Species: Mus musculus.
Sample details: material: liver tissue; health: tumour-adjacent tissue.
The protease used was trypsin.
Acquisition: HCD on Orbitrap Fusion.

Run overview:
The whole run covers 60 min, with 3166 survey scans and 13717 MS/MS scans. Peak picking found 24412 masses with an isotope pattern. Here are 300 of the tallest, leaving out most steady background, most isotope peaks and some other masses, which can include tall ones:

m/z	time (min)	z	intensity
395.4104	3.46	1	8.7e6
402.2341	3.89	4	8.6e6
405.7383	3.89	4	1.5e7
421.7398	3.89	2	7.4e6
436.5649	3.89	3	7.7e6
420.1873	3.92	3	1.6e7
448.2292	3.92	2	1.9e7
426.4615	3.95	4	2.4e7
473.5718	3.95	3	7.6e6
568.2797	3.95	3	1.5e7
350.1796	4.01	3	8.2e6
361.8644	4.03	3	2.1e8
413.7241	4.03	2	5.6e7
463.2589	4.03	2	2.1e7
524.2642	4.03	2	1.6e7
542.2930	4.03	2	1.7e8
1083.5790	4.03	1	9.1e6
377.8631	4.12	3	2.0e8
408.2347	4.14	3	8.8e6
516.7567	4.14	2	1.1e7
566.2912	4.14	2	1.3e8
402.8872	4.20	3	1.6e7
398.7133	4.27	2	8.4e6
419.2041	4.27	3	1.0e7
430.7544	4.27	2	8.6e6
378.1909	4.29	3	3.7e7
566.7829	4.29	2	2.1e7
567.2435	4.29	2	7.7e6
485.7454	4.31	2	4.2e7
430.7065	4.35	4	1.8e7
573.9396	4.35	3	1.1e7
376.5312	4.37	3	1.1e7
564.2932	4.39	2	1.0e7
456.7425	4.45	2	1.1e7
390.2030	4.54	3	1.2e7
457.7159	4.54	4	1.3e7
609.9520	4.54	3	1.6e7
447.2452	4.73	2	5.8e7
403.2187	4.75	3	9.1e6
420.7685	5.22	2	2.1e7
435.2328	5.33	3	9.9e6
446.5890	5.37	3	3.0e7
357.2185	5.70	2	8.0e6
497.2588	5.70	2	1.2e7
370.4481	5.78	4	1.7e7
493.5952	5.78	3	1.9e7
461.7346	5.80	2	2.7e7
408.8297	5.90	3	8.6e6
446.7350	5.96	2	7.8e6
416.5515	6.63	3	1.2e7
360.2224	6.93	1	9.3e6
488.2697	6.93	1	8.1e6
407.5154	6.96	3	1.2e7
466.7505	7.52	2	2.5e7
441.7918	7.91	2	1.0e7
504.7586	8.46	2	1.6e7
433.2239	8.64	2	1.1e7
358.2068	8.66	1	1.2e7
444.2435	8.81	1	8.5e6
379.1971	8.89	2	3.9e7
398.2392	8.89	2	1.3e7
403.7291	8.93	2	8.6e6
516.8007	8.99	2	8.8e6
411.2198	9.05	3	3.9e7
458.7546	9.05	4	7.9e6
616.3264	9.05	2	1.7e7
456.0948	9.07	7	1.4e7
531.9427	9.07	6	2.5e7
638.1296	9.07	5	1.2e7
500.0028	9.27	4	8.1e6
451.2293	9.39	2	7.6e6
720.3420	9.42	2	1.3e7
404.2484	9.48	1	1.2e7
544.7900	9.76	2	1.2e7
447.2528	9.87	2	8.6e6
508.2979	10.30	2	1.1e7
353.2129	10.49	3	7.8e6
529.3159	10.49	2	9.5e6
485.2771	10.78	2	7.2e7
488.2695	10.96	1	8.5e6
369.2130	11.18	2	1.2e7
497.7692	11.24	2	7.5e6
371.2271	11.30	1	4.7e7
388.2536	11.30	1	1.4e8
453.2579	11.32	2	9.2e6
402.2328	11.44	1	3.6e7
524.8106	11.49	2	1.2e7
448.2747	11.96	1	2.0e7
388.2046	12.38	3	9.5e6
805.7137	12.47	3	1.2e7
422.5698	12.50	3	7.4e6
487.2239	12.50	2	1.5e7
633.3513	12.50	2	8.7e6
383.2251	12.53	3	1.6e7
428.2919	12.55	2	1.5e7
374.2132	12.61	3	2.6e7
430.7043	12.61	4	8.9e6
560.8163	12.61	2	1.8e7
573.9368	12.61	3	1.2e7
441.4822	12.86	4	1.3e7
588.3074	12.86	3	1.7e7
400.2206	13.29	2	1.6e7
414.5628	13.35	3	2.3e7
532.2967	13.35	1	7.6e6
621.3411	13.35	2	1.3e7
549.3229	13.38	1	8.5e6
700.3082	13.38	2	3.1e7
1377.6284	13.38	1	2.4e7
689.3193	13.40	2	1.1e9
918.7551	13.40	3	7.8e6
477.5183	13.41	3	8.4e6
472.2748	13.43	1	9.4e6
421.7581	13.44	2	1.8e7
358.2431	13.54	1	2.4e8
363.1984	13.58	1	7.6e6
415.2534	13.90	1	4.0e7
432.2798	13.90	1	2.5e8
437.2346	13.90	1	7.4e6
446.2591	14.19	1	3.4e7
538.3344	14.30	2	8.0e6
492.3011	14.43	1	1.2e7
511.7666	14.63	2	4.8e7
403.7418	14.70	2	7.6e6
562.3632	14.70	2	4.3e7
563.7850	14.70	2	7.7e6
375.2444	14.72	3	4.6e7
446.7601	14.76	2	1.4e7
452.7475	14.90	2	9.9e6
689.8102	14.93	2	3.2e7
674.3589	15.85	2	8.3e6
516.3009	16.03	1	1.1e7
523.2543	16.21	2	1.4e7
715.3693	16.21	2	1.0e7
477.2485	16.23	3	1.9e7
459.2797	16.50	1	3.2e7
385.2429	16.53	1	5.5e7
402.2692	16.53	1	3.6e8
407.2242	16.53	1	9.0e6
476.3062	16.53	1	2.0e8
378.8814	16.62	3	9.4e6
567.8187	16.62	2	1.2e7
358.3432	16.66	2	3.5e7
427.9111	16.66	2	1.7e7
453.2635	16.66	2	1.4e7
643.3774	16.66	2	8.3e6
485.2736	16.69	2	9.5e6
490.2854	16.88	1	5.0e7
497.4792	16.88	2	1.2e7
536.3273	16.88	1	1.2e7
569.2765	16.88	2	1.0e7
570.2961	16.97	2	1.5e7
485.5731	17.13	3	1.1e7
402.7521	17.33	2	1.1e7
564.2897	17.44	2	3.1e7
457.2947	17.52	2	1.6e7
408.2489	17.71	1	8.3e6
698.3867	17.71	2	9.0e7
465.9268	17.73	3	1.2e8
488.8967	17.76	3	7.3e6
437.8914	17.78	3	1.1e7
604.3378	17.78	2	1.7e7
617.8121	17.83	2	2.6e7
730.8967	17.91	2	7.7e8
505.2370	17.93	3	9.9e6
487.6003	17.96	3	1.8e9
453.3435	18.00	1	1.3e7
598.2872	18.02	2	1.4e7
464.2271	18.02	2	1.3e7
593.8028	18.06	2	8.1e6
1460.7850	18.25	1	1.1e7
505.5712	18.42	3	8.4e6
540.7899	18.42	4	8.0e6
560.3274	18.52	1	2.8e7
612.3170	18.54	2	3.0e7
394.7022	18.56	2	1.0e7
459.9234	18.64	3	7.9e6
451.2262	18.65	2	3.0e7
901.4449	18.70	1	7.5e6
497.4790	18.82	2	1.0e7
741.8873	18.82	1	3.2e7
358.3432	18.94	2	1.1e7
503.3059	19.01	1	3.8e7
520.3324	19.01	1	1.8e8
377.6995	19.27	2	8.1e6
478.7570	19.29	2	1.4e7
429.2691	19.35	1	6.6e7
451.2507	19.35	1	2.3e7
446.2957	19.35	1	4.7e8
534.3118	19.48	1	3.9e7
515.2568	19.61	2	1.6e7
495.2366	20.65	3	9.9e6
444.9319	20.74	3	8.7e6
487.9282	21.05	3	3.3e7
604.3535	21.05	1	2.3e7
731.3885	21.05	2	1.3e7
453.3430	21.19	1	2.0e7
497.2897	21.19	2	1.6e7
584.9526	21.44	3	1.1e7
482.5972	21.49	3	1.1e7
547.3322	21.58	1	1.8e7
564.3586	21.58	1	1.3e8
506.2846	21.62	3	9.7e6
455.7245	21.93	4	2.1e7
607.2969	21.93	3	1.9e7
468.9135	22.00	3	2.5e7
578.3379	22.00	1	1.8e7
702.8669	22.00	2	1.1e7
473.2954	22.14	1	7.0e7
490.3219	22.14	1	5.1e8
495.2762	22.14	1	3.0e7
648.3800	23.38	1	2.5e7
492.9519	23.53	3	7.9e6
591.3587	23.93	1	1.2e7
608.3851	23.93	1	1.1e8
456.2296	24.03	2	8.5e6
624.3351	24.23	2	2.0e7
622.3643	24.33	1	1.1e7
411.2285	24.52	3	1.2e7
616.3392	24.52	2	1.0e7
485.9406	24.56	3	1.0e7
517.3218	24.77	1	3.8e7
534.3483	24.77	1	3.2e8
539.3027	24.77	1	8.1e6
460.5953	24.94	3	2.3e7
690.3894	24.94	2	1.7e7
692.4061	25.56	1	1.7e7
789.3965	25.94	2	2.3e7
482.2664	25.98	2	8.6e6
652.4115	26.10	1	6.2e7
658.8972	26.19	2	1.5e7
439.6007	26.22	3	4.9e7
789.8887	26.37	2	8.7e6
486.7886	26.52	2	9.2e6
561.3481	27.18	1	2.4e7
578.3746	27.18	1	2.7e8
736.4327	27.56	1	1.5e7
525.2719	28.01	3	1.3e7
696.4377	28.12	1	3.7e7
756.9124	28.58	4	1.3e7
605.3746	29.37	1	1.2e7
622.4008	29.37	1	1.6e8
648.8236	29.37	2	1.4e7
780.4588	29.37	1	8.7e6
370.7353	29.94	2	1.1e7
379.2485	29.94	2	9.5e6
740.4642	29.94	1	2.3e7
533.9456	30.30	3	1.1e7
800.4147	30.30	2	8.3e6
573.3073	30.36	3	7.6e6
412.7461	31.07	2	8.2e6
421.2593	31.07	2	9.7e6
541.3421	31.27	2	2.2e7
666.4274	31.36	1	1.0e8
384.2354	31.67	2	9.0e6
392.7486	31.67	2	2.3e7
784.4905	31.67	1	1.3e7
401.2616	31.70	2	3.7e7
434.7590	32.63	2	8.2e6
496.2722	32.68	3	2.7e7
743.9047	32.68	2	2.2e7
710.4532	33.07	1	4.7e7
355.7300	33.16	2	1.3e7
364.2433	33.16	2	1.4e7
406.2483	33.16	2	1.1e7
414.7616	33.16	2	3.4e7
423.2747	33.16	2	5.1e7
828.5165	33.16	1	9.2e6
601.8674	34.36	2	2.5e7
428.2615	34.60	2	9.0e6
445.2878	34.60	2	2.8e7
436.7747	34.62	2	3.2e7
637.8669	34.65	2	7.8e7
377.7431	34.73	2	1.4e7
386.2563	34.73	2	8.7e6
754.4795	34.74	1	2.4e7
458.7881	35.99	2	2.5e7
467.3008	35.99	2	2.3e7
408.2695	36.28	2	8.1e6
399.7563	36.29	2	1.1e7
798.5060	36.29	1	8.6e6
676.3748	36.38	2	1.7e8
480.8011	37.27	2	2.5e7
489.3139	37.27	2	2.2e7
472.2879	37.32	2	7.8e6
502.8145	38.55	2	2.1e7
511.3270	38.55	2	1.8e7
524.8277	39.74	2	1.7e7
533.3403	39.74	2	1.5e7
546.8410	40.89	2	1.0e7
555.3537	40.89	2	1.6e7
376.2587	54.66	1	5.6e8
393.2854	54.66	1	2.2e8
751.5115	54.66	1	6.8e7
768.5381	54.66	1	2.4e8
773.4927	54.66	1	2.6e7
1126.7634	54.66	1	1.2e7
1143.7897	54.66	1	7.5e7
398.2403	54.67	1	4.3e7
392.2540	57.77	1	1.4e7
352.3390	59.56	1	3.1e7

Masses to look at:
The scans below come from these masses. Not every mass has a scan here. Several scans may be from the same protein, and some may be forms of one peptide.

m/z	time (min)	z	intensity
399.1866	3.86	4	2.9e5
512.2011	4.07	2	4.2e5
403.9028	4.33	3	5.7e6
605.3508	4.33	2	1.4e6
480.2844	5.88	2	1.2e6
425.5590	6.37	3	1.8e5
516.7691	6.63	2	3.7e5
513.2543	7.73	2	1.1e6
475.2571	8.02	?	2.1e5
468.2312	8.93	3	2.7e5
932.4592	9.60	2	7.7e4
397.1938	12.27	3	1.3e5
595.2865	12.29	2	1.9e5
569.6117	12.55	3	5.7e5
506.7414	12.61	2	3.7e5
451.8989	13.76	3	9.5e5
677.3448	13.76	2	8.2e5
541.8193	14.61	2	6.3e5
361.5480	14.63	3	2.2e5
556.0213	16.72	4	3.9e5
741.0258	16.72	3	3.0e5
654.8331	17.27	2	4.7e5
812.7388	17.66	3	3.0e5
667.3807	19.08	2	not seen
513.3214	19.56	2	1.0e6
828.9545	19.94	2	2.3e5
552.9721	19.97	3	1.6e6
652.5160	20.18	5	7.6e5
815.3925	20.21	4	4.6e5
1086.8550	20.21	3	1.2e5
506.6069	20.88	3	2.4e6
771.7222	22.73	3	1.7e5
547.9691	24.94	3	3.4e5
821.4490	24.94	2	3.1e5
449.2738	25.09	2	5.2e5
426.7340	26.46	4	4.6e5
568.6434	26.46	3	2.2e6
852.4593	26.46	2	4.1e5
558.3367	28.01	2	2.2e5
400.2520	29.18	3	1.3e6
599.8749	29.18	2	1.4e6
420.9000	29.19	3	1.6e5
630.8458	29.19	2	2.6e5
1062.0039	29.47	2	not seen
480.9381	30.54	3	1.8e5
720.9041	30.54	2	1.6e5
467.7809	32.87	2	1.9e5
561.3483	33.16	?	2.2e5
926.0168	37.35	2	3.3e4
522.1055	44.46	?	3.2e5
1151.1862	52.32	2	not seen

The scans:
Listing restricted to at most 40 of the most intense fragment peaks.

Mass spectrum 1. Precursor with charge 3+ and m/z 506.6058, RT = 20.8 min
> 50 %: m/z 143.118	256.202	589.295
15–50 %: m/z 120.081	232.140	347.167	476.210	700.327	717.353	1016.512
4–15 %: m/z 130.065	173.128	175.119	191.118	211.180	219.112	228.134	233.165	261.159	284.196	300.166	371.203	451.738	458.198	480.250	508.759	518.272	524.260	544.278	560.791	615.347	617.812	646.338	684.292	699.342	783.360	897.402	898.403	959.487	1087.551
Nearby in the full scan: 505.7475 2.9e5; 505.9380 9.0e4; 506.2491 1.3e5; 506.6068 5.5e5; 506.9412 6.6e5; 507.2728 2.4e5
Annotated peaks: y1 175.119; y7++ 451.738; y8 959.487; y8++ 480.250; y10 1087.551; y10++ 544.278
Call: KLGEGAGTETLWPR isolated at M+3
Confidence: 25%
Runners-up: SRPSAGERRAGSQR isolated at M+3, 20%

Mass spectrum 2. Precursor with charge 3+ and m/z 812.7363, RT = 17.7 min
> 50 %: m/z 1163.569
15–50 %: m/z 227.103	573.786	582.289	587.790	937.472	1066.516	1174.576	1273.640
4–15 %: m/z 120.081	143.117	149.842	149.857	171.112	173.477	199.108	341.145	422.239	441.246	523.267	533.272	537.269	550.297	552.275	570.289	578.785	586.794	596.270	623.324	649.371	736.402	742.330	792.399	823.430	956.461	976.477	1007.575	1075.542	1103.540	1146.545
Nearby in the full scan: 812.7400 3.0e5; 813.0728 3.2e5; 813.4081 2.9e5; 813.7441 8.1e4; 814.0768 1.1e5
Annotated peaks: y3 422.239; y4 550.297; y5 649.371; y6 736.402; y7 823.430; y8 937.472; y9 1066.516; y10 1163.569; y10++ 582.289; b2 199.108; b3 441.246; b4 570.289; b7 956.461; b8 1103.540; b8++ 552.275; b9 1174.576; b9++ 587.790; b10 1273.640; y4-NH3 533.272; y10-NH3 1146.545; b9-H2O++ 578.785; a2 171.112; a8 1075.542; int PE 227.103; int PEN 341.145; F immonium 120.081
Call: TPK(gg)EKEEFAVPENSSVQQFK
Confidence: 95%

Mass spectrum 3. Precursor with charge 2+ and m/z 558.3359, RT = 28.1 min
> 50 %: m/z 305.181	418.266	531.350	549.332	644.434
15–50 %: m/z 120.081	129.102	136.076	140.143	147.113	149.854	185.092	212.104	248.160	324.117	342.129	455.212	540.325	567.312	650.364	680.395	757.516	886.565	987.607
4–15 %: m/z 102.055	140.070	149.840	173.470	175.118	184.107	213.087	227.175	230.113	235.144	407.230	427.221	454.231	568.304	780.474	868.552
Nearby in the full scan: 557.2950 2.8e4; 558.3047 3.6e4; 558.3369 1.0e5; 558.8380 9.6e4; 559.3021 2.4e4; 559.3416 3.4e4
Annotated peaks: y1 147.113; y2 248.160; y3 305.181; y4 418.266; y5 531.350; y6 644.434; y7 757.516; y8 886.565; y9 987.607; b2 230.113; y1-H2O 129.102; y8-H2O 868.552; b2-H2O 212.104; b2-NH3 213.087; b3-NH3 342.129; b4-H2O 454.231; b4-NH3 455.212; b5-H2O 567.312; b6-H2O 680.395; parent-H2O++ 549.332; int LL 227.175; E immonium 102.055
Call: QTELLLLGTK
Confidence: 99%

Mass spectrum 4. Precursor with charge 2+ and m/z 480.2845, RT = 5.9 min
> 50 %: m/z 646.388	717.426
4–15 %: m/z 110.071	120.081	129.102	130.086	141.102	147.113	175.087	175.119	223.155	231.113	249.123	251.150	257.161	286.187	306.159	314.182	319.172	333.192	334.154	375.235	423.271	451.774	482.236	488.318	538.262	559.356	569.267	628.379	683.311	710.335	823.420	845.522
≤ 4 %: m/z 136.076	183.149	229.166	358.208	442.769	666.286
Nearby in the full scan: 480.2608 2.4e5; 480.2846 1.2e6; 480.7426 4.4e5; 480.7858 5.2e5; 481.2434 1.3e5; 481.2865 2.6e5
Annotated peaks: y1 175.119; y3 375.235; y4 488.318; y5 559.356; y6 646.388; y7 717.426; b2 314.182; y3-NH3 358.208; y6-H2O 628.379; a2 286.187
Call: K(gg)ASAISIR
Confidence: 99%

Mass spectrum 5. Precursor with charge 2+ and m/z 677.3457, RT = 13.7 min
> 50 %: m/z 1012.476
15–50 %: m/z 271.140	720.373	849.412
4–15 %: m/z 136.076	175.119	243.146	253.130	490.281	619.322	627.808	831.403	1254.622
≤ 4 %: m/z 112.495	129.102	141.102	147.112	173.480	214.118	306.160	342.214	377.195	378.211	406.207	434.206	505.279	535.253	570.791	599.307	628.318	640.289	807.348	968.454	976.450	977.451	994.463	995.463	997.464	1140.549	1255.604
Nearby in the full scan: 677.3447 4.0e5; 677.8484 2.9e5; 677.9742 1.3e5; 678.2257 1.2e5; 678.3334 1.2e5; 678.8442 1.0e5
Annotated peaks: y1 175.119; y2 306.160; y3 377.195; y4 490.281; y5 619.322; y6 720.373; y7 849.412; y8 1012.476; y9 1254.622; y9++ 627.808; b2 342.214; b3 505.279; y7-H2O 831.403; y8-H2O 994.463; int K(gg)Y-CO 378.211; int K(gg)Y 406.207; int K(gg)YE 535.253; Y immonium 136.076; y8-H2O iso1 995.463
Call: VK(gg)YETELAMR
Confidence: 99%

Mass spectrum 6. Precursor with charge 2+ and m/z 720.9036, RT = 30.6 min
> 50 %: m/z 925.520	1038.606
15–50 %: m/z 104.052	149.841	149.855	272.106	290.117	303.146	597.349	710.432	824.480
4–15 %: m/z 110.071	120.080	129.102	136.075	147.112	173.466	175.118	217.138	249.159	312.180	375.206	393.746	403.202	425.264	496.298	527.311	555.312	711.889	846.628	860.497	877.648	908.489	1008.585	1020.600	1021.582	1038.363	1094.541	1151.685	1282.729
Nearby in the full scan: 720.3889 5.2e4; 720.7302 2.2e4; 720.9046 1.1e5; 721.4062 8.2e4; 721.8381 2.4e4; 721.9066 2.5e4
Annotated peaks: y1 175.118; y2 312.180; y3 425.264; y4 496.298; y5 597.349; y6 710.432; y7 824.480; y8 925.520; y9 1038.606; y10 1151.685; y11 1282.729; b3 290.117; b4 403.202; y8-NH3 908.489; y9-H2O 1020.600; y9-NH3 1021.582; b3-H2O 272.106; a4 375.206; parent-H2O++ 711.889; M immonium 104.052; H immonium 110.071
Call: GTMILTNLTALHR
Confidence: 99%

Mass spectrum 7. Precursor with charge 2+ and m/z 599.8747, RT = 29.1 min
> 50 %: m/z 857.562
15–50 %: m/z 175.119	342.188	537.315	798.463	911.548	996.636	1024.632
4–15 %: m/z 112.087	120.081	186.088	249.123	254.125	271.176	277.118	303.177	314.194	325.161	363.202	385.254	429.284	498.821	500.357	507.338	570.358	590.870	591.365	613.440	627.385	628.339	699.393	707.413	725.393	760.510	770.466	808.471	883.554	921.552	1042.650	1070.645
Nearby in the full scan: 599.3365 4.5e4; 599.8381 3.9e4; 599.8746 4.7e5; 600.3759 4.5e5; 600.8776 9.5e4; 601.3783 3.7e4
Annotated peaks: y1 175.119; y4 500.357; y5 613.440; y6 760.510; y7 857.562; y7++ 429.284; y8++ 507.338; b2 186.088; b3 342.188; b6 699.393; b7 798.463; b8 911.548; b9 1024.632; y2-NH3 271.176; y8-NH3 996.636; y8-NH3++ 498.821; b3-NH3 325.161; a3 314.194; a7 770.466; a8 883.554; parent-H2O++ 590.870; parent-NH3++ 591.365; R-NH3 immonium 112.087; F immonium 120.081
Call: ANRPFLVLIR
Confidence: 99%

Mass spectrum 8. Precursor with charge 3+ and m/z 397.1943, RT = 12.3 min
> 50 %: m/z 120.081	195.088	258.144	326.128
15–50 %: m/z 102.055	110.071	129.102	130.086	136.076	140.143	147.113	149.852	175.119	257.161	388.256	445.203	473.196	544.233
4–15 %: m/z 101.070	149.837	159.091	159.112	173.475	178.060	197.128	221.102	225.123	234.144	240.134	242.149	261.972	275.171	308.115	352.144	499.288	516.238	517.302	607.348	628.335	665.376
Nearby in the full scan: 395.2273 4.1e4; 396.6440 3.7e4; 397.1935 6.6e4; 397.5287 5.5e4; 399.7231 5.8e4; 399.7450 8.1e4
Annotated peaks: y1 147.113; y2 275.171; y3 388.256; y4 517.302; b2 195.088; b3 326.128; b4 473.196; b5 544.233; y1-H2O 129.102; y1-NH3 130.086; y2-H2O 257.161; y2-NH3 258.144; y4-H2O 499.288; y5-H2O 628.335; b3-H2O 308.115; a4 445.203; a5 516.238; int LQ 242.149; Q immonium 101.070; E immonium 102.055; H immonium 110.071; F immonium 120.081
Call: GHMFAEELQK
Confidence: 99%

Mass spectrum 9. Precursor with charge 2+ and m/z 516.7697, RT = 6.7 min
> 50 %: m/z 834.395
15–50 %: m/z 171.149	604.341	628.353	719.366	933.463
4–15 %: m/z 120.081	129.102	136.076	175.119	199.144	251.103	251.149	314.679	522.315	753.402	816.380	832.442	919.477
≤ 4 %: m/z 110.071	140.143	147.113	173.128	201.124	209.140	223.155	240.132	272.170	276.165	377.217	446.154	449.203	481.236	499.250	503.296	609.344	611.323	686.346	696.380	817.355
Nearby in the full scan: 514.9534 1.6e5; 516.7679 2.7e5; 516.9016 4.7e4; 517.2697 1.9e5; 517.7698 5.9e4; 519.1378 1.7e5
Annotated peaks: y1 175.119; y2 276.165; y4 503.296; y5 604.341; y6 719.366; y7 834.395; y8 933.463; b2 199.144; y7-H2O 816.380; a2 171.149; int DDTN 446.154
Call: VVDDTNITR
Confidence: 99%

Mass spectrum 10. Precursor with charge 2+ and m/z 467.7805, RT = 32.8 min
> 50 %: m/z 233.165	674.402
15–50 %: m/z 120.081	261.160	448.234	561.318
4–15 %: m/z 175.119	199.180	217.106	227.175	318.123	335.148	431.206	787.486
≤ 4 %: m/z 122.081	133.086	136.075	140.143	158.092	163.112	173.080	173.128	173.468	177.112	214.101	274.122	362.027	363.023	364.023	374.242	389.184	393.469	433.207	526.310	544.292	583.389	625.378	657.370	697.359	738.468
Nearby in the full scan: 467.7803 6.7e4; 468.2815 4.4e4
Annotated peaks: y1 175.119; y2 335.148; y3 448.234; y4 561.318; y5 674.402; y6 787.486; b2 261.160; b3 374.242; y1-NH3 158.092; y2-NH3 318.123; y3-NH3 431.206; y4-NH3 544.292; y5-NH3 657.370; a2 233.165; int II-CO 199.180; int II 227.175; int LC(cam) 274.122; F immonium 120.081
Call: FIILLC(cam)R
Confidence: 99%

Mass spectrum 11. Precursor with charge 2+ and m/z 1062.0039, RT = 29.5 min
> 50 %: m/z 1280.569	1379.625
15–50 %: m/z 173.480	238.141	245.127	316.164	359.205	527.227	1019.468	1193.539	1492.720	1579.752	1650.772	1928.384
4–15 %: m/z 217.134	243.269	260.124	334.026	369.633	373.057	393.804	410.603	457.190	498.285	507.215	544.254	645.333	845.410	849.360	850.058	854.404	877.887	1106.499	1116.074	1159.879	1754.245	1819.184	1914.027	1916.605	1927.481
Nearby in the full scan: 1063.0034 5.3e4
Annotated peaks: y3 359.205; y6 645.333; y8 845.410; y10 1019.468; y11 1106.499; y12 1193.539; y13 1280.569; y14 1379.625; y15 1492.720; y16 1579.752; y17 1650.772; b6 544.254; y2-NH3 245.127; b6-NH3 527.227; int PFA 316.164
Call: GGNPFASLVSSSSSAEGTQPSR
Confidence: 99%

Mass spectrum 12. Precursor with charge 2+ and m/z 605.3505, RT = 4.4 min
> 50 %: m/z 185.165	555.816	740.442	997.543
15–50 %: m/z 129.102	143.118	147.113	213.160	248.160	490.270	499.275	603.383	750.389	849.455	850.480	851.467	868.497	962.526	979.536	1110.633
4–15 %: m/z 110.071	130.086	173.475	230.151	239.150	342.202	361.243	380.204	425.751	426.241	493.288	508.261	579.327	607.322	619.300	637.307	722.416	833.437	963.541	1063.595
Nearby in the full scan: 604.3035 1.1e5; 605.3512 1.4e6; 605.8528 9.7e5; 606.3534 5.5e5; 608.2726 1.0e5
Annotated peaks: y1 147.113; y2 248.160; y3 361.243; y4 603.383; y5 740.442; y6 868.497; y7 997.543; y7++ 499.275; y8 1110.633; y8++ 555.816; b2 213.160; b3 342.202; b5 607.322; b6 849.455; b8 1063.595; y1-H2O 129.102; y1-NH3 130.086; y2-H2O 230.151; y6-H2O 850.480; y6-NH3 851.467; y6-H2O++ 425.751; y6-NH3++ 426.241; y7-H2O 979.536; y7-H2O++ 490.270; a2 185.165; a5 579.327; int HK(gg) 380.204; int HK(gg)L 493.288; int QHK(gg) 508.261; int EQHK(gg) 637.307; H immonium 110.071
Call: VLEQHK(gg)LTK
Confidence: 99%

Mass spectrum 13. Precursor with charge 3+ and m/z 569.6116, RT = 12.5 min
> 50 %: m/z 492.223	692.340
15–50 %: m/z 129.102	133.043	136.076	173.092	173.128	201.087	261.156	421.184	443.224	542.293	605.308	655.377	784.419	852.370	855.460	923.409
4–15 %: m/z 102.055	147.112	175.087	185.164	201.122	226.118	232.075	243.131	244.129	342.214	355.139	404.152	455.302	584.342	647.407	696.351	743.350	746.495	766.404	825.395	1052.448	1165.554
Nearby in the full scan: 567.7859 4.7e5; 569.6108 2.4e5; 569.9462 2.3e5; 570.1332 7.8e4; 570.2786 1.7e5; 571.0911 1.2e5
Annotated peaks: y1 147.112; y2 261.156; y3 421.184; y4 492.223; y5 605.308; y6 692.340; y7 852.370; y8 923.409; y9 1052.448; b2 201.087; b3 443.224; b4 542.293; b5 655.377; b6 784.419; b7 855.460; y1-H2O 129.102; y2-NH3 244.129; b6-H2O 766.404; a2 173.092; int SI-CO 173.128; int SI 201.122; int AC(cam) 232.075; int LE 243.131; int K(gg)V 342.214; int EK(gg)VL 584.342; E immonium 102.055; C(cam) immonium 133.043
Call: AEK(gg)VLEAC(cam)SIAC(cam)NK
Confidence: 99%

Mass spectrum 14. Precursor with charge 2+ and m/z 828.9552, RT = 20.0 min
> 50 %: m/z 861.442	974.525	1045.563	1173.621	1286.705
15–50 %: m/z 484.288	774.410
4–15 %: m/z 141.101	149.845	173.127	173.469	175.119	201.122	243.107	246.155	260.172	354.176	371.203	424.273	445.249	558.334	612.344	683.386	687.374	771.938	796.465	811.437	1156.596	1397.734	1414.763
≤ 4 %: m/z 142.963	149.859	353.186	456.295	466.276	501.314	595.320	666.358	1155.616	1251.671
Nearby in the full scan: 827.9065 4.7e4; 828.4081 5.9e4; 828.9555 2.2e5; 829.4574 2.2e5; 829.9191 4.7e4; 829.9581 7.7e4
Annotated peaks: y1 175.119; y2 246.155; y4 445.249; y5 558.334; y6 687.374; y7 774.410; y8 861.442; y9 974.525; y10 1045.563; y11 1173.621; y12 1286.705; y13 1414.763; b2 371.203; b3 484.288; b4 612.344; b5 683.386; b6 796.465; y11-H2O 1155.616; y11-NH3 1156.596; y13-NH3 1397.734; b2-NH3 354.176; b3-H2O 466.276; b4-NH3 595.320; b5-NH3 666.358; a3 456.295; int LS-CO 173.127; int LS 201.122
Call: K(gg)QLQALSSELAQAR
Confidence: 99%

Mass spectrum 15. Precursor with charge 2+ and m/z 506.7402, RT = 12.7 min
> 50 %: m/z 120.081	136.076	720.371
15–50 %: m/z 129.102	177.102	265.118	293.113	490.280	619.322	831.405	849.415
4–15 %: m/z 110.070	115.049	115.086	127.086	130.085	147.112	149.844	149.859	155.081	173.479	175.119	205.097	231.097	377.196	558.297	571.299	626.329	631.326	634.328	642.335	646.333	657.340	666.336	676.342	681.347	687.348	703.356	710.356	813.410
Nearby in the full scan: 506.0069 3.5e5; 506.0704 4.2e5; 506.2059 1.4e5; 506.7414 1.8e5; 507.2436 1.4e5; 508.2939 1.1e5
Compared with scan 5, the neutral mass is about 341.21 Da lighter. Shared peaks include scan 5's y1, y3, y4, y5, y6 and y7.
Annotated peaks: y1 175.119; y3 377.196; y4 490.280; y5 619.322; y6 720.371; y7 849.415; b2 293.113; y7-H2O 831.405; a2 265.118; int ET 231.097; Y immonium 136.076
Call: YETELAMR
Confidence: 99%

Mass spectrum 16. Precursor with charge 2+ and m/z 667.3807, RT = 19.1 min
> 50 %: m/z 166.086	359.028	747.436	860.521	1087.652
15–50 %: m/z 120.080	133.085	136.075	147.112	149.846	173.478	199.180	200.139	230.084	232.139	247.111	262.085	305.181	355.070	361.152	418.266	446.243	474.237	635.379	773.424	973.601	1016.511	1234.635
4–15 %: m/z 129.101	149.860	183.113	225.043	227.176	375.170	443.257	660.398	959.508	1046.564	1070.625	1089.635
Annotated peaks: y1 147.112; y3 305.181; y4 418.266; y5 660.398; y6 747.436; y7 860.521; y8 973.601; y9 1087.652; b2 247.111; b3 361.152; b4 474.237; y1-H2O 129.101; y2-H2O 200.139; y9-NH3 1070.625; b2-CH4SO 183.113; a4 446.243; parent-CH4SO++ 635.379; int LI-CO 199.180; int LI 227.176; int M(ox)N 262.085; int M(ox)NL 375.170
Call: VM(ox)NLISK(gg)LSAK
Confidence: 99%

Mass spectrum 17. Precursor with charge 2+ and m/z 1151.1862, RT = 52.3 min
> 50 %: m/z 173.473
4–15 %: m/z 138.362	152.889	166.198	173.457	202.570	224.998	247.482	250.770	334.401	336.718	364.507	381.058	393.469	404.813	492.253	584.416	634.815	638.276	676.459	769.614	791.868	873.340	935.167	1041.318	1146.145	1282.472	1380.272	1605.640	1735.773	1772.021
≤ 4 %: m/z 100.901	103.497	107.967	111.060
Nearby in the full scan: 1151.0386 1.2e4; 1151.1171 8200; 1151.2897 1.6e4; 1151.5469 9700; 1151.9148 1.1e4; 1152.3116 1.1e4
Annotated peaks: no assignments
Call: no peptide assigned

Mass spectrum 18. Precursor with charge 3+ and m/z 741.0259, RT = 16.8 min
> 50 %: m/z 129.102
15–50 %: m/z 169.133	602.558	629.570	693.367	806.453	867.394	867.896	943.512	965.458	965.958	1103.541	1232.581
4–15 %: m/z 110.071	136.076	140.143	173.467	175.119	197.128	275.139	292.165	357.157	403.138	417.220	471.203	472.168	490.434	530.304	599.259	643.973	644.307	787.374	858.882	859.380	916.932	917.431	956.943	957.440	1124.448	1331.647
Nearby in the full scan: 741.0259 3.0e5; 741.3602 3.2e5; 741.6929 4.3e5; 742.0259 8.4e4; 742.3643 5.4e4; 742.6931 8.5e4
Annotated peaks: y1 175.119; y3 417.220; y4 530.304; y5 693.367; y6 806.453; y7 943.512; y8 1103.541; y9 1232.581; y10 1331.647; y12++ 787.374; y13++ 867.394; y14++ 916.932; y15++ 965.458; y15+++ 643.973; b2 292.165; y13-NH3++ 858.882; y15-NH3++ 956.943; b2-NH3 275.139; int PV-CO 169.133; int PV 197.128; int PVC(cam) 357.157; int C(cam)NQ 403.138; int PVC(cam)N 471.203; int PVC(cam)NQ 599.259; H immonium 110.071; Y immonium 136.076; y15+++ iso1 644.307; y13-NH3++ iso1 859.380; y13++ iso1 867.896; y14++ iso1 917.431; y15-NH3++ iso1 957.440; y15++ iso1 965.958
Call: YKPVC(cam)NQVEC(cam)HLYLNQR
Confidence: 99%

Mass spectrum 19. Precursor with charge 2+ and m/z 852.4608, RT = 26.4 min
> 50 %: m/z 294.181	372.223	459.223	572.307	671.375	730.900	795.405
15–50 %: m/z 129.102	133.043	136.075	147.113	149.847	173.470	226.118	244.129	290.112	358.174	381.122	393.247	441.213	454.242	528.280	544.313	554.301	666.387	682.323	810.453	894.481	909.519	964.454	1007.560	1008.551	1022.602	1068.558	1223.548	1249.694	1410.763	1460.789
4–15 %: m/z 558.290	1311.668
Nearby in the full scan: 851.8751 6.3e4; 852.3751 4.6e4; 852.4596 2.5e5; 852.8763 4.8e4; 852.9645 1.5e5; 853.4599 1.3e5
Annotated peaks: y1 147.113; y2 294.181; y3 393.247; y5 682.323; y6 795.405; y7 894.481; y8 1007.560; y9 1249.694; y11 1460.789; y11++ 730.900; b2 244.129; b6 810.453; b7 909.519; b8 1022.602; b10 1311.668; b11 1410.763; y1-H2O 129.102; b2-H2O 226.118; int PNK(gg) 454.242; C(cam) immonium 133.043
Call: KDPNK(gg)LVLC(cam)EVFK
Confidence: 99%

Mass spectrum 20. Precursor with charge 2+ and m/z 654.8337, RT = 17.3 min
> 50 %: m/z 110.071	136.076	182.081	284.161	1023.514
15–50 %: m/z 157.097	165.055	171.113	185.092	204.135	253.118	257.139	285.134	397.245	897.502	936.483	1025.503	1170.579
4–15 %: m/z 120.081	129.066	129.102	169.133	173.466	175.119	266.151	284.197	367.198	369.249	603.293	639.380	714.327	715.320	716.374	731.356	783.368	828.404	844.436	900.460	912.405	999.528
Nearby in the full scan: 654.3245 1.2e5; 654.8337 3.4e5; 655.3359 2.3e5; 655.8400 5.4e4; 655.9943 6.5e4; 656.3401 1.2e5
Annotated peaks: y1 182.081; y2 253.118; y8 1025.503; b2 185.092; b3 284.161; b4 397.245; b5 639.380; b7 900.460; b8 999.528; b3-H2O 266.151; a2 157.097; a4 369.249; int K(gg)C(cam)TV 603.293; Y immonium 136.076
Call: SPVLK(gg)C(cam)TVGAY
Confidence: 99%

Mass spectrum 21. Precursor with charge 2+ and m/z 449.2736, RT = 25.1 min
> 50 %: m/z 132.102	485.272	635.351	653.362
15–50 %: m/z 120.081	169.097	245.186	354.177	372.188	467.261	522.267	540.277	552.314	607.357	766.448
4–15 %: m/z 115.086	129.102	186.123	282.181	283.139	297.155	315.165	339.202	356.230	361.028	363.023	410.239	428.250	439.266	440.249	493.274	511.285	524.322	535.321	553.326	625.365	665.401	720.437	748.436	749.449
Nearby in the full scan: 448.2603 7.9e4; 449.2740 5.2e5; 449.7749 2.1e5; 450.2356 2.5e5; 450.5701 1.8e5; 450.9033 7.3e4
Annotated peaks: y1 132.102; y2 245.186; b2 372.188; b3 485.272; b5 653.362; b6 766.448; b2-H2O 354.177; b3-H2O 467.261; b5-H2O 635.351; b6-H2O 748.436; a5 625.365; int PA 169.097; int IPA 282.181; int K(gg)I 356.230; int K(gg)IPA 524.322
Call: EK(gg)IPAIL
Confidence: 95%

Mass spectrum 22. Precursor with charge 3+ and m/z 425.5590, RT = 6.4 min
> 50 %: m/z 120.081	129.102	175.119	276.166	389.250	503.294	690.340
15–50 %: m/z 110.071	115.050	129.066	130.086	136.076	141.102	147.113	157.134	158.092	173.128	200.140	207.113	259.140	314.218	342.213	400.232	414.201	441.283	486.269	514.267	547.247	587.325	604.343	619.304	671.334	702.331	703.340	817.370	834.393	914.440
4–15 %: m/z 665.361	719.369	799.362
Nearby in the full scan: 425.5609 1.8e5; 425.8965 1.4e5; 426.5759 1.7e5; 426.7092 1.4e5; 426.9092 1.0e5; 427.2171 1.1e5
Compared with scan 9, this peptide measures about 242.13 Da heavier. Shared peaks include scan 9's y1, y2, y4, y5, y6 and y7. Moved by the same mass: scan 9's b2 to 441.283 (b3 here).
Annotated peaks: y1 175.119; y2 276.166; y3 389.250; y4 503.294; y5 604.343; y6 719.369; y7 834.393; b2 342.213; b3 441.283; b5 671.334; y1-NH3 158.092; y2-NH3 259.140; y4-NH3 486.269; y7-NH3 817.370; a2 314.218
Call: K(gg)VVDDTNITR
Confidence: 90%

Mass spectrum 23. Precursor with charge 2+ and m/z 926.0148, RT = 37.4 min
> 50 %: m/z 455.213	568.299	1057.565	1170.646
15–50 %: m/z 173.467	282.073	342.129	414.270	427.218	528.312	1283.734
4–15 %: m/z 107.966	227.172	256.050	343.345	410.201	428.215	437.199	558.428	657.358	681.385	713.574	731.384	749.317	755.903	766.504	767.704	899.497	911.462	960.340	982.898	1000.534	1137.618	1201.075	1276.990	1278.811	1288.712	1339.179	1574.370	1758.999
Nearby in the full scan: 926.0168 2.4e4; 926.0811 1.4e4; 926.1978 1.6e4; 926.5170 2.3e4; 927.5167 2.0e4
Annotated peaks: y4 414.270; y5 528.312; y6 657.358; y7 899.497; y8 1000.534; y9 1057.565; y10 1170.646; y11 1283.734; b3 342.129; b4 455.213; b5 568.299; b6 681.385; b4-H2O 437.199; a4 427.218
Call: (pyro)-QTELLLLGTK(gg)ENPGLK
Confidence: 99%

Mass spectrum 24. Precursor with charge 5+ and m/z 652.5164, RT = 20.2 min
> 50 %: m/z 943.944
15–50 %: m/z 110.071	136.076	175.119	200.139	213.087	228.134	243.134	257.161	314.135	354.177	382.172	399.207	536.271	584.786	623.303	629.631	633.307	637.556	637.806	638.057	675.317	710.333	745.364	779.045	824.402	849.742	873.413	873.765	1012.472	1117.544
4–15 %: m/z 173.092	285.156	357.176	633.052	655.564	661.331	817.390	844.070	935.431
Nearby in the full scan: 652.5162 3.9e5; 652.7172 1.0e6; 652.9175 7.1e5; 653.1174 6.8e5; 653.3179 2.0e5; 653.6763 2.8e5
Annotated peaks: y1 175.119; y3 399.207; y4 536.271; y5 623.303; y6 710.333; y17++ 943.944; y17+++ 629.631; y18++ 1012.472; y18+++ 675.317; y20++ 1117.544; y20+++ 745.364; y21+++ 779.045; y22+++ 817.390; y23+++ 849.742; b4 285.156; y17-NH3++ 935.431; b5-NH3 382.172; a4 257.161; int LN-CO 200.139; int PD 213.087; int LN 228.134; int LE 243.134; int PDT 314.135; int NLE 357.176; int PDTPLH 661.331; H immonium 110.071; Y immonium 136.076
Call: GGGLNLEAPDTPLHPTRPDSVSSSYSSHSHR
Confidence: 90%

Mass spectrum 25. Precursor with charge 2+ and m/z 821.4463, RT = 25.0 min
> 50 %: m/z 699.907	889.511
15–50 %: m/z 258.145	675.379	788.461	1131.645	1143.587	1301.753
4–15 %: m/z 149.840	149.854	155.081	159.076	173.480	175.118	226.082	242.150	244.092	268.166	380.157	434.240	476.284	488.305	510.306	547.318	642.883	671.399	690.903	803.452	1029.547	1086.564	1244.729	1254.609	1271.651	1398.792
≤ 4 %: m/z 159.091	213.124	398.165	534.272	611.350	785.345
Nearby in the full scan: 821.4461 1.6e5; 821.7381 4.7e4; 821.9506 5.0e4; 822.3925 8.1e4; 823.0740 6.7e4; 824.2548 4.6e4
Annotated peaks: y1 175.118; y4 476.284; y5 547.318; y6 675.379; y7 788.461; y8 889.511; y9 1131.645; y10 1244.729; y11 1301.753; y12 1398.792; y12++ 699.907; b2 244.092; b4 398.165; y12-H2O++ 690.903; b2-H2O 226.082; b4-H2O 380.157; int PG 155.081; int IQ 242.150; int PGL 268.166; int PGLK(gg) 510.306; int PGLK(gg)T 611.350
Call: ENPGLK(gg)TIQATLSR
Confidence: 99%

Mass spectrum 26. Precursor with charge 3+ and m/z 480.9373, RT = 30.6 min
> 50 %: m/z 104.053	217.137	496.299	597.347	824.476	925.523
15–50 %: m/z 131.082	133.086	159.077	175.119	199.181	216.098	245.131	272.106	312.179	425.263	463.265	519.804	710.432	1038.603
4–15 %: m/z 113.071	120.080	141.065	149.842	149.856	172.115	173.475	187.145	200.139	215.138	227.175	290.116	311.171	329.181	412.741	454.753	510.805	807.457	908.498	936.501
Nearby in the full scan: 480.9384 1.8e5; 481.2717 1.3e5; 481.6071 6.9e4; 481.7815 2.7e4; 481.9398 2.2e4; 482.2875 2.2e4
Same neutral mass as scan 6, in a different charge state and at about the same time. Shared peaks include that scan's y2, y3, y4, y5, y6, y7, y8 and y9.
Annotated peaks: y1 175.119; y2 312.179; y3 425.263; y4 496.299; y5 597.347; y6 710.432; y7 824.476; y7++ 412.741; y8 925.523; y8++ 463.265; y9 1038.603; y9++ 519.804; b2 159.077; b3 290.116; y8-NH3 908.498; y8-NH3++ 454.753; y9-H2O++ 510.805; b2-H2O 141.065; b3-H2O 272.106; a2 131.082; int LT-CO 187.145; int IL-CO 199.181; int LT 215.138; int TN 216.098; int MI-CO 217.137; int IL 227.175; int MI 245.131; int LTN-H2O 311.171; int LTN 329.181; M immonium 104.053
Call: GTMILTNLTALHR
Confidence: 99%

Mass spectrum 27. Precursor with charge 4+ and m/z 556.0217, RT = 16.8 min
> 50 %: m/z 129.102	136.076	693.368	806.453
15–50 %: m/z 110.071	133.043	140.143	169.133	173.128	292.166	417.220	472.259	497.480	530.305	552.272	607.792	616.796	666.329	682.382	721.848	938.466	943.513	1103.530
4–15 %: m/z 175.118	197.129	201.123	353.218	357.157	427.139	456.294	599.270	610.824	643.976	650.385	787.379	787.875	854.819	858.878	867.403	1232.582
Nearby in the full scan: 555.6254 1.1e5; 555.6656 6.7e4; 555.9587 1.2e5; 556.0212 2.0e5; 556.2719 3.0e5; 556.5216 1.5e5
The same neutral mass as scan 18, in a different charge state and at about the same time. Recurring here: that scan's y5, y6, y7, y8, y9, y12++, y13++ and y15+++.
Annotated peaks: y1 175.118; y3 417.220; y4 530.305; y5 693.368; y6 806.453; y7 943.513; y7++ 472.259; y8 1103.530; y8++ 552.272; y9 1232.582; y9++ 616.796; y10++ 666.329; y12++ 787.379; y13++ 867.403; y15+++ 643.976; b2 292.166; y9-H2O++ 607.792; y11-NH3++ 721.848; y13-NH3++ 858.878; int PV-CO 169.133; int PV 197.129; int PVC(cam) 357.157; int EC(cam)H 427.139; H immonium 110.071; C(cam) immonium 133.043; Y immonium 136.076; y12++ iso1 787.875
Call: YKPVC(cam)NQVEC(cam)HLYLNQR
Confidence: 99%

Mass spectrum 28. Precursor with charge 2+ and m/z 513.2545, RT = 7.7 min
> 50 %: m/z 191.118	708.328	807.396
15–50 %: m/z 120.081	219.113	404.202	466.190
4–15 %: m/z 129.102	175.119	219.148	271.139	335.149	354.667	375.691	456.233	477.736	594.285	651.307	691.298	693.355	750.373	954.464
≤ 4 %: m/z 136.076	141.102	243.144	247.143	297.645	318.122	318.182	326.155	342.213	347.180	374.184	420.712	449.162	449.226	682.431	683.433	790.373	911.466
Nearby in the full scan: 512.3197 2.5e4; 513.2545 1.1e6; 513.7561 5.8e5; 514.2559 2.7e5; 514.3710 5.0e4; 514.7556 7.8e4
Annotated peaks: y1 175.119; y2 335.149; y3 466.190; y4 708.328; y4++ 354.667; y5 807.396; y5++ 404.202; y6 954.464; y6++ 477.736; b2 219.113; b3 318.182; y2-NH3 318.122; y3-NH3 449.162; y4-NH3 691.298; y5-NH3 790.373; a2 191.118; int FV-CO 219.148; int FV 247.143; int VK(gg) 342.213; int K(gg)M 374.184; F immonium 120.081
Call: AFVK(gg)MC(cam)R
Confidence: 99%

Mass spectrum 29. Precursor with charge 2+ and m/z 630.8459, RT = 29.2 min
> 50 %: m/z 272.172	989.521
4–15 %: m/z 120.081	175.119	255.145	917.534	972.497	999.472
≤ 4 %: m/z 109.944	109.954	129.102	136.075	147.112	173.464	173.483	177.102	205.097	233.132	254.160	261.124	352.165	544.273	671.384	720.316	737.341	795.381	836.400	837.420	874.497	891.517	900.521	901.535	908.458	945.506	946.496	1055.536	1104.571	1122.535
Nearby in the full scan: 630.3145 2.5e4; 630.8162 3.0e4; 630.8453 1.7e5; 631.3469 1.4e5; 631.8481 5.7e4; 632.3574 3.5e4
Annotated peaks: y1 175.119; y2 272.172; b7 874.497; b8 989.521; y2-H2O 254.160; y2-NH3 255.145; b6-NH3 671.384; b8-NH3 972.497; F immonium 120.081
Call: RFTLVAWDPR
Confidence: 90%

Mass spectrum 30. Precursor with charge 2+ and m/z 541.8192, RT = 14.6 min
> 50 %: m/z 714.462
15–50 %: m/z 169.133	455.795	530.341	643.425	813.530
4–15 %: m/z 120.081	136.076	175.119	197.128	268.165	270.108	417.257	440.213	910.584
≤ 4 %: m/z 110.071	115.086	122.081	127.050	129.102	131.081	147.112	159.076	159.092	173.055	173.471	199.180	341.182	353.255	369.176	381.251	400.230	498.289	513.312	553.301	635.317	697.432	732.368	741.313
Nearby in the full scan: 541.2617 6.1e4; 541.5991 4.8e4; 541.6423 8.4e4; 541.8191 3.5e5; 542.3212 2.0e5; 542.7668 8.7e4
Annotated peaks: y1 175.119; y2 417.257; y3 530.341; y4 643.425; y5 714.462; y6 813.530; y7 910.584; y7++ 455.795; y8++ 513.312; b2 173.055; b3 270.108; b4 369.176; b5 440.213; b6 553.301; y2-NH3 400.230; y5-NH3 697.432; a4 341.182; int PV-CO 169.133; int PV 197.128; int PVA 268.165; int PVAI 381.251
Call: GDPVAILK(gg)R
Confidence: 99%

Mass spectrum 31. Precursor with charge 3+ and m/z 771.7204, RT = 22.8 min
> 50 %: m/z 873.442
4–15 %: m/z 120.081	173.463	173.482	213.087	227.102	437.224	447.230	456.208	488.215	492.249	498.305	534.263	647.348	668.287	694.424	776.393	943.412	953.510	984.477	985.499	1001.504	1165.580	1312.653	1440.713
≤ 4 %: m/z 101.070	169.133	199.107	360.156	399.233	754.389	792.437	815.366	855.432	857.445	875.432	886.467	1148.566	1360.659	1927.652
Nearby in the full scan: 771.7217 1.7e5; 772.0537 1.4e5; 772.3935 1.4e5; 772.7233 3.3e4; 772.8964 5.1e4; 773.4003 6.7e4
Annotated peaks: y5 447.230; y6 534.263; y7 647.348; y8 776.393; y9 873.442; y9++ 437.224; y10 1001.504; y11 1148.566; y13 1360.659; b4 498.305; b6 694.424; b9 953.510; b11 1165.580; b12 1312.653; b13 1440.713; y9-H2O 855.432; y10-NH3 984.477; y10-H2O++ 492.249; int PE-CO 199.107; int DP 213.087; int PE 227.102; int PDF 360.156; int GVK(gg) 399.233; int PVGSD 456.208; int PDFQ 488.215; Q immonium 101.070; F immonium 120.081
Call: VGVK(gg)PVGSDPDFQPELSGAGSR
Confidence: 90%

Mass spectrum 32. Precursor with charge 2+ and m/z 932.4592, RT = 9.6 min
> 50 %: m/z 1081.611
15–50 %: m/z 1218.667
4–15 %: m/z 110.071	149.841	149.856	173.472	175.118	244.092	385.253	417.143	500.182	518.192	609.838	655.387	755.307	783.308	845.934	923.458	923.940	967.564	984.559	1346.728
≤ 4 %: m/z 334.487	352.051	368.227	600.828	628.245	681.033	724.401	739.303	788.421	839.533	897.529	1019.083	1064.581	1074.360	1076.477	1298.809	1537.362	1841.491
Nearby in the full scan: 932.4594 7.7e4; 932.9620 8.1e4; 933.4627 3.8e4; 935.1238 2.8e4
Annotated peaks: y1 175.118; y3 385.253; y6 655.387; y7 897.529; y8 984.559; y9 1081.611; y10 1218.667; y10++ 609.838; y11 1346.728; y13++ 788.421; y14++ 845.934; b3 417.143; b4 518.192; b6 783.308; y3-NH3 368.227; y9-NH3 1064.581; y10-H2O++ 600.828; b4-H2O 500.182; b5-H2O 628.245; parent-H2O++ 923.458; parent-NH3++ 923.940; int DQ 244.092; H immonium 110.071
Call: (ac)-MDQTQHPSK(gg)AAQPLR
Confidence: 99%

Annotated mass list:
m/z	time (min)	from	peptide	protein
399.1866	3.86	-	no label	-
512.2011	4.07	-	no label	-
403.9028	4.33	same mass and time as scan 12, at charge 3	VLEQHK(gg)LTK	Rdx
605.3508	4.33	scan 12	VLEQHK(gg)LTK	Rdx
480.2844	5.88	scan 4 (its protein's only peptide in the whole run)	K(gg)ASAISIR	Pcnp (rests on one peptide)
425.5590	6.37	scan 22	K(gg)VVDDTNITR	Krt18 (or a close relative)
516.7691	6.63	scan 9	VVDDTNITR	Krt18 (or a close relative)
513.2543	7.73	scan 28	AFVK(gg)MC(cam)R	St13
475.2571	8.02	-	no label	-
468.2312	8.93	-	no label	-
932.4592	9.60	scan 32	(ac)-MDQTQHPSK(gg)AAQPLR	Slco1b2
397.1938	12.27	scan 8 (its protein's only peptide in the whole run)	GHMFAEELQK	Mmab (rests on one peptide)
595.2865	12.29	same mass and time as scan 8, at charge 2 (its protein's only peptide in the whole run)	GHMFAEELQK	Mmab (rests on one peptide)
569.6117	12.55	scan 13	AEK(gg)VLEAC(cam)SIAC(cam)NK	Shmt1
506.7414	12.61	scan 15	YETELAMR	Krt18 (or a close relative)
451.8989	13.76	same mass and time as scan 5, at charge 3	VK(gg)YETELAMR	Krt18 (or a close relative)
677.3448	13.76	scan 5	VK(gg)YETELAMR	Krt18 (or a close relative)
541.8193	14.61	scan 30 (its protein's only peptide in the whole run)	GDPVAILK(gg)R	Rrbp1 (rests on one peptide)
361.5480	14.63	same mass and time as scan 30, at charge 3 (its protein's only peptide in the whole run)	GDPVAILK(gg)R	Rrbp1 (rests on one peptide)
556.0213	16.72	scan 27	YKPVC(cam)NQVEC(cam)HLYLNQR	Akr1c13
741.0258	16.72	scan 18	YKPVC(cam)NQVEC(cam)HLYLNQR	Akr1c13
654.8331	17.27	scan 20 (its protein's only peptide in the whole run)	SPVLK(gg)C(cam)TVGAY	Spart (rests on one peptide)
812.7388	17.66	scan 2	TPK(gg)EKEEFAVPENSSVQQFK	Ubqln1
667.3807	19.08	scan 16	VM(ox)NLISK(gg)LSAK	St13
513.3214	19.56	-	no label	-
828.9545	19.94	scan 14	K(gg)QLQALSSELAQAR	Rdx
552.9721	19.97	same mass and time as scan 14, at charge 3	K(gg)QLQALSSELAQAR	Rdx
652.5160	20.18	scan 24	GGGLNLEAPDTPLHPTRPDSVSSSYSSHSHR	Sec16a
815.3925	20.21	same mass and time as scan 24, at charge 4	GGGLNLEAPDTPLHPTRPDSVSSSYSSHSHR	Sec16a
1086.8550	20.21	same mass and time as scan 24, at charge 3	GGGLNLEAPDTPLHPTRPDSVSSSYSSHSHR	Sec16a
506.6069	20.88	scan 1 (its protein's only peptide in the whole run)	KLGEGAGTETLWPR isolated at M+3 (only a guess)	Grin3a, if the peptide is right (rests on one peptide)
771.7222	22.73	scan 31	VGVK(gg)PVGSDPDFQPELSGAGSR	Txnl1
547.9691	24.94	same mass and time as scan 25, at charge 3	ENPGLK(gg)TIQATLSR	Pipox
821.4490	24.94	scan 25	ENPGLK(gg)TIQATLSR	Pipox
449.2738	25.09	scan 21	EK(gg)IPAIL	Tmem176b
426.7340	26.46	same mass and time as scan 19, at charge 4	KDPNK(gg)LVLC(cam)EVFK	Glul
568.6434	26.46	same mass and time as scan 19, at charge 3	KDPNK(gg)LVLC(cam)EVFK	Glul
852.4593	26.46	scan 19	KDPNK(gg)LVLC(cam)EVFK	Glul
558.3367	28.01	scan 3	QTELLLLGTK	Pipox
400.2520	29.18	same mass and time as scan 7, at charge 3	ANRPFLVLIR	Serpinc1
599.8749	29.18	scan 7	ANRPFLVLIR	Serpinc1
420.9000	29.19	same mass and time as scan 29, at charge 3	RFTLVAWDPR	Bphl
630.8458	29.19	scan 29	RFTLVAWDPR	Bphl
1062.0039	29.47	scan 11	GGNPFASLVSSSSSAEGTQPSR	Ubqln1
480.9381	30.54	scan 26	GTMILTNLTALHR	Cyp2j5
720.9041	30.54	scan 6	GTMILTNLTALHR	Cyp2j5
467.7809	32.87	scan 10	FIILLC(cam)R	Sec16a
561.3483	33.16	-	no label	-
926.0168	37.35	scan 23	(pyro)-QTELLLLGTK(gg)ENPGLK	Pipox
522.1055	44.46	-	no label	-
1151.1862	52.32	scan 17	no label	-

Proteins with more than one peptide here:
- Scans 2 and 11: 2 peptides of Ubiquilin-1 (Ubqln1, Q8R317). These scans cover residues 34-53 and 283-304 of its 582 residues.
- Scans 3, 23 and 25: 3 peptides of Peroxisomal sarcosine oxidase (Pipox, Q9D826). These scans cover residues 89-112 of its 390 residues.
- Scans 5, 9, 15 and 22: 4 peptides of Keratin, type I cytoskeletal 18 (Krt18, P05784). These scans cover residues 159-168 and 180-189 of its 423 residues.
- Scans 10 and 24: 2 peptides of Protein transport protein Sec16A (Sec16a, E9QAT4). These scans cover residues 523-553 and 1555-1561 of its 2357 residues.
- Scans 12 and 14: 2 peptides of Radixin (Rdx, P26043). These scans cover residues 157-165 and 526-539 of its 583 residues.
- Scans 16 and 28: 2 peptides of Hsc70-interacting protein (St13, Q99L47). These scans cover residues 11-17 and 356-366 of its 371 residues.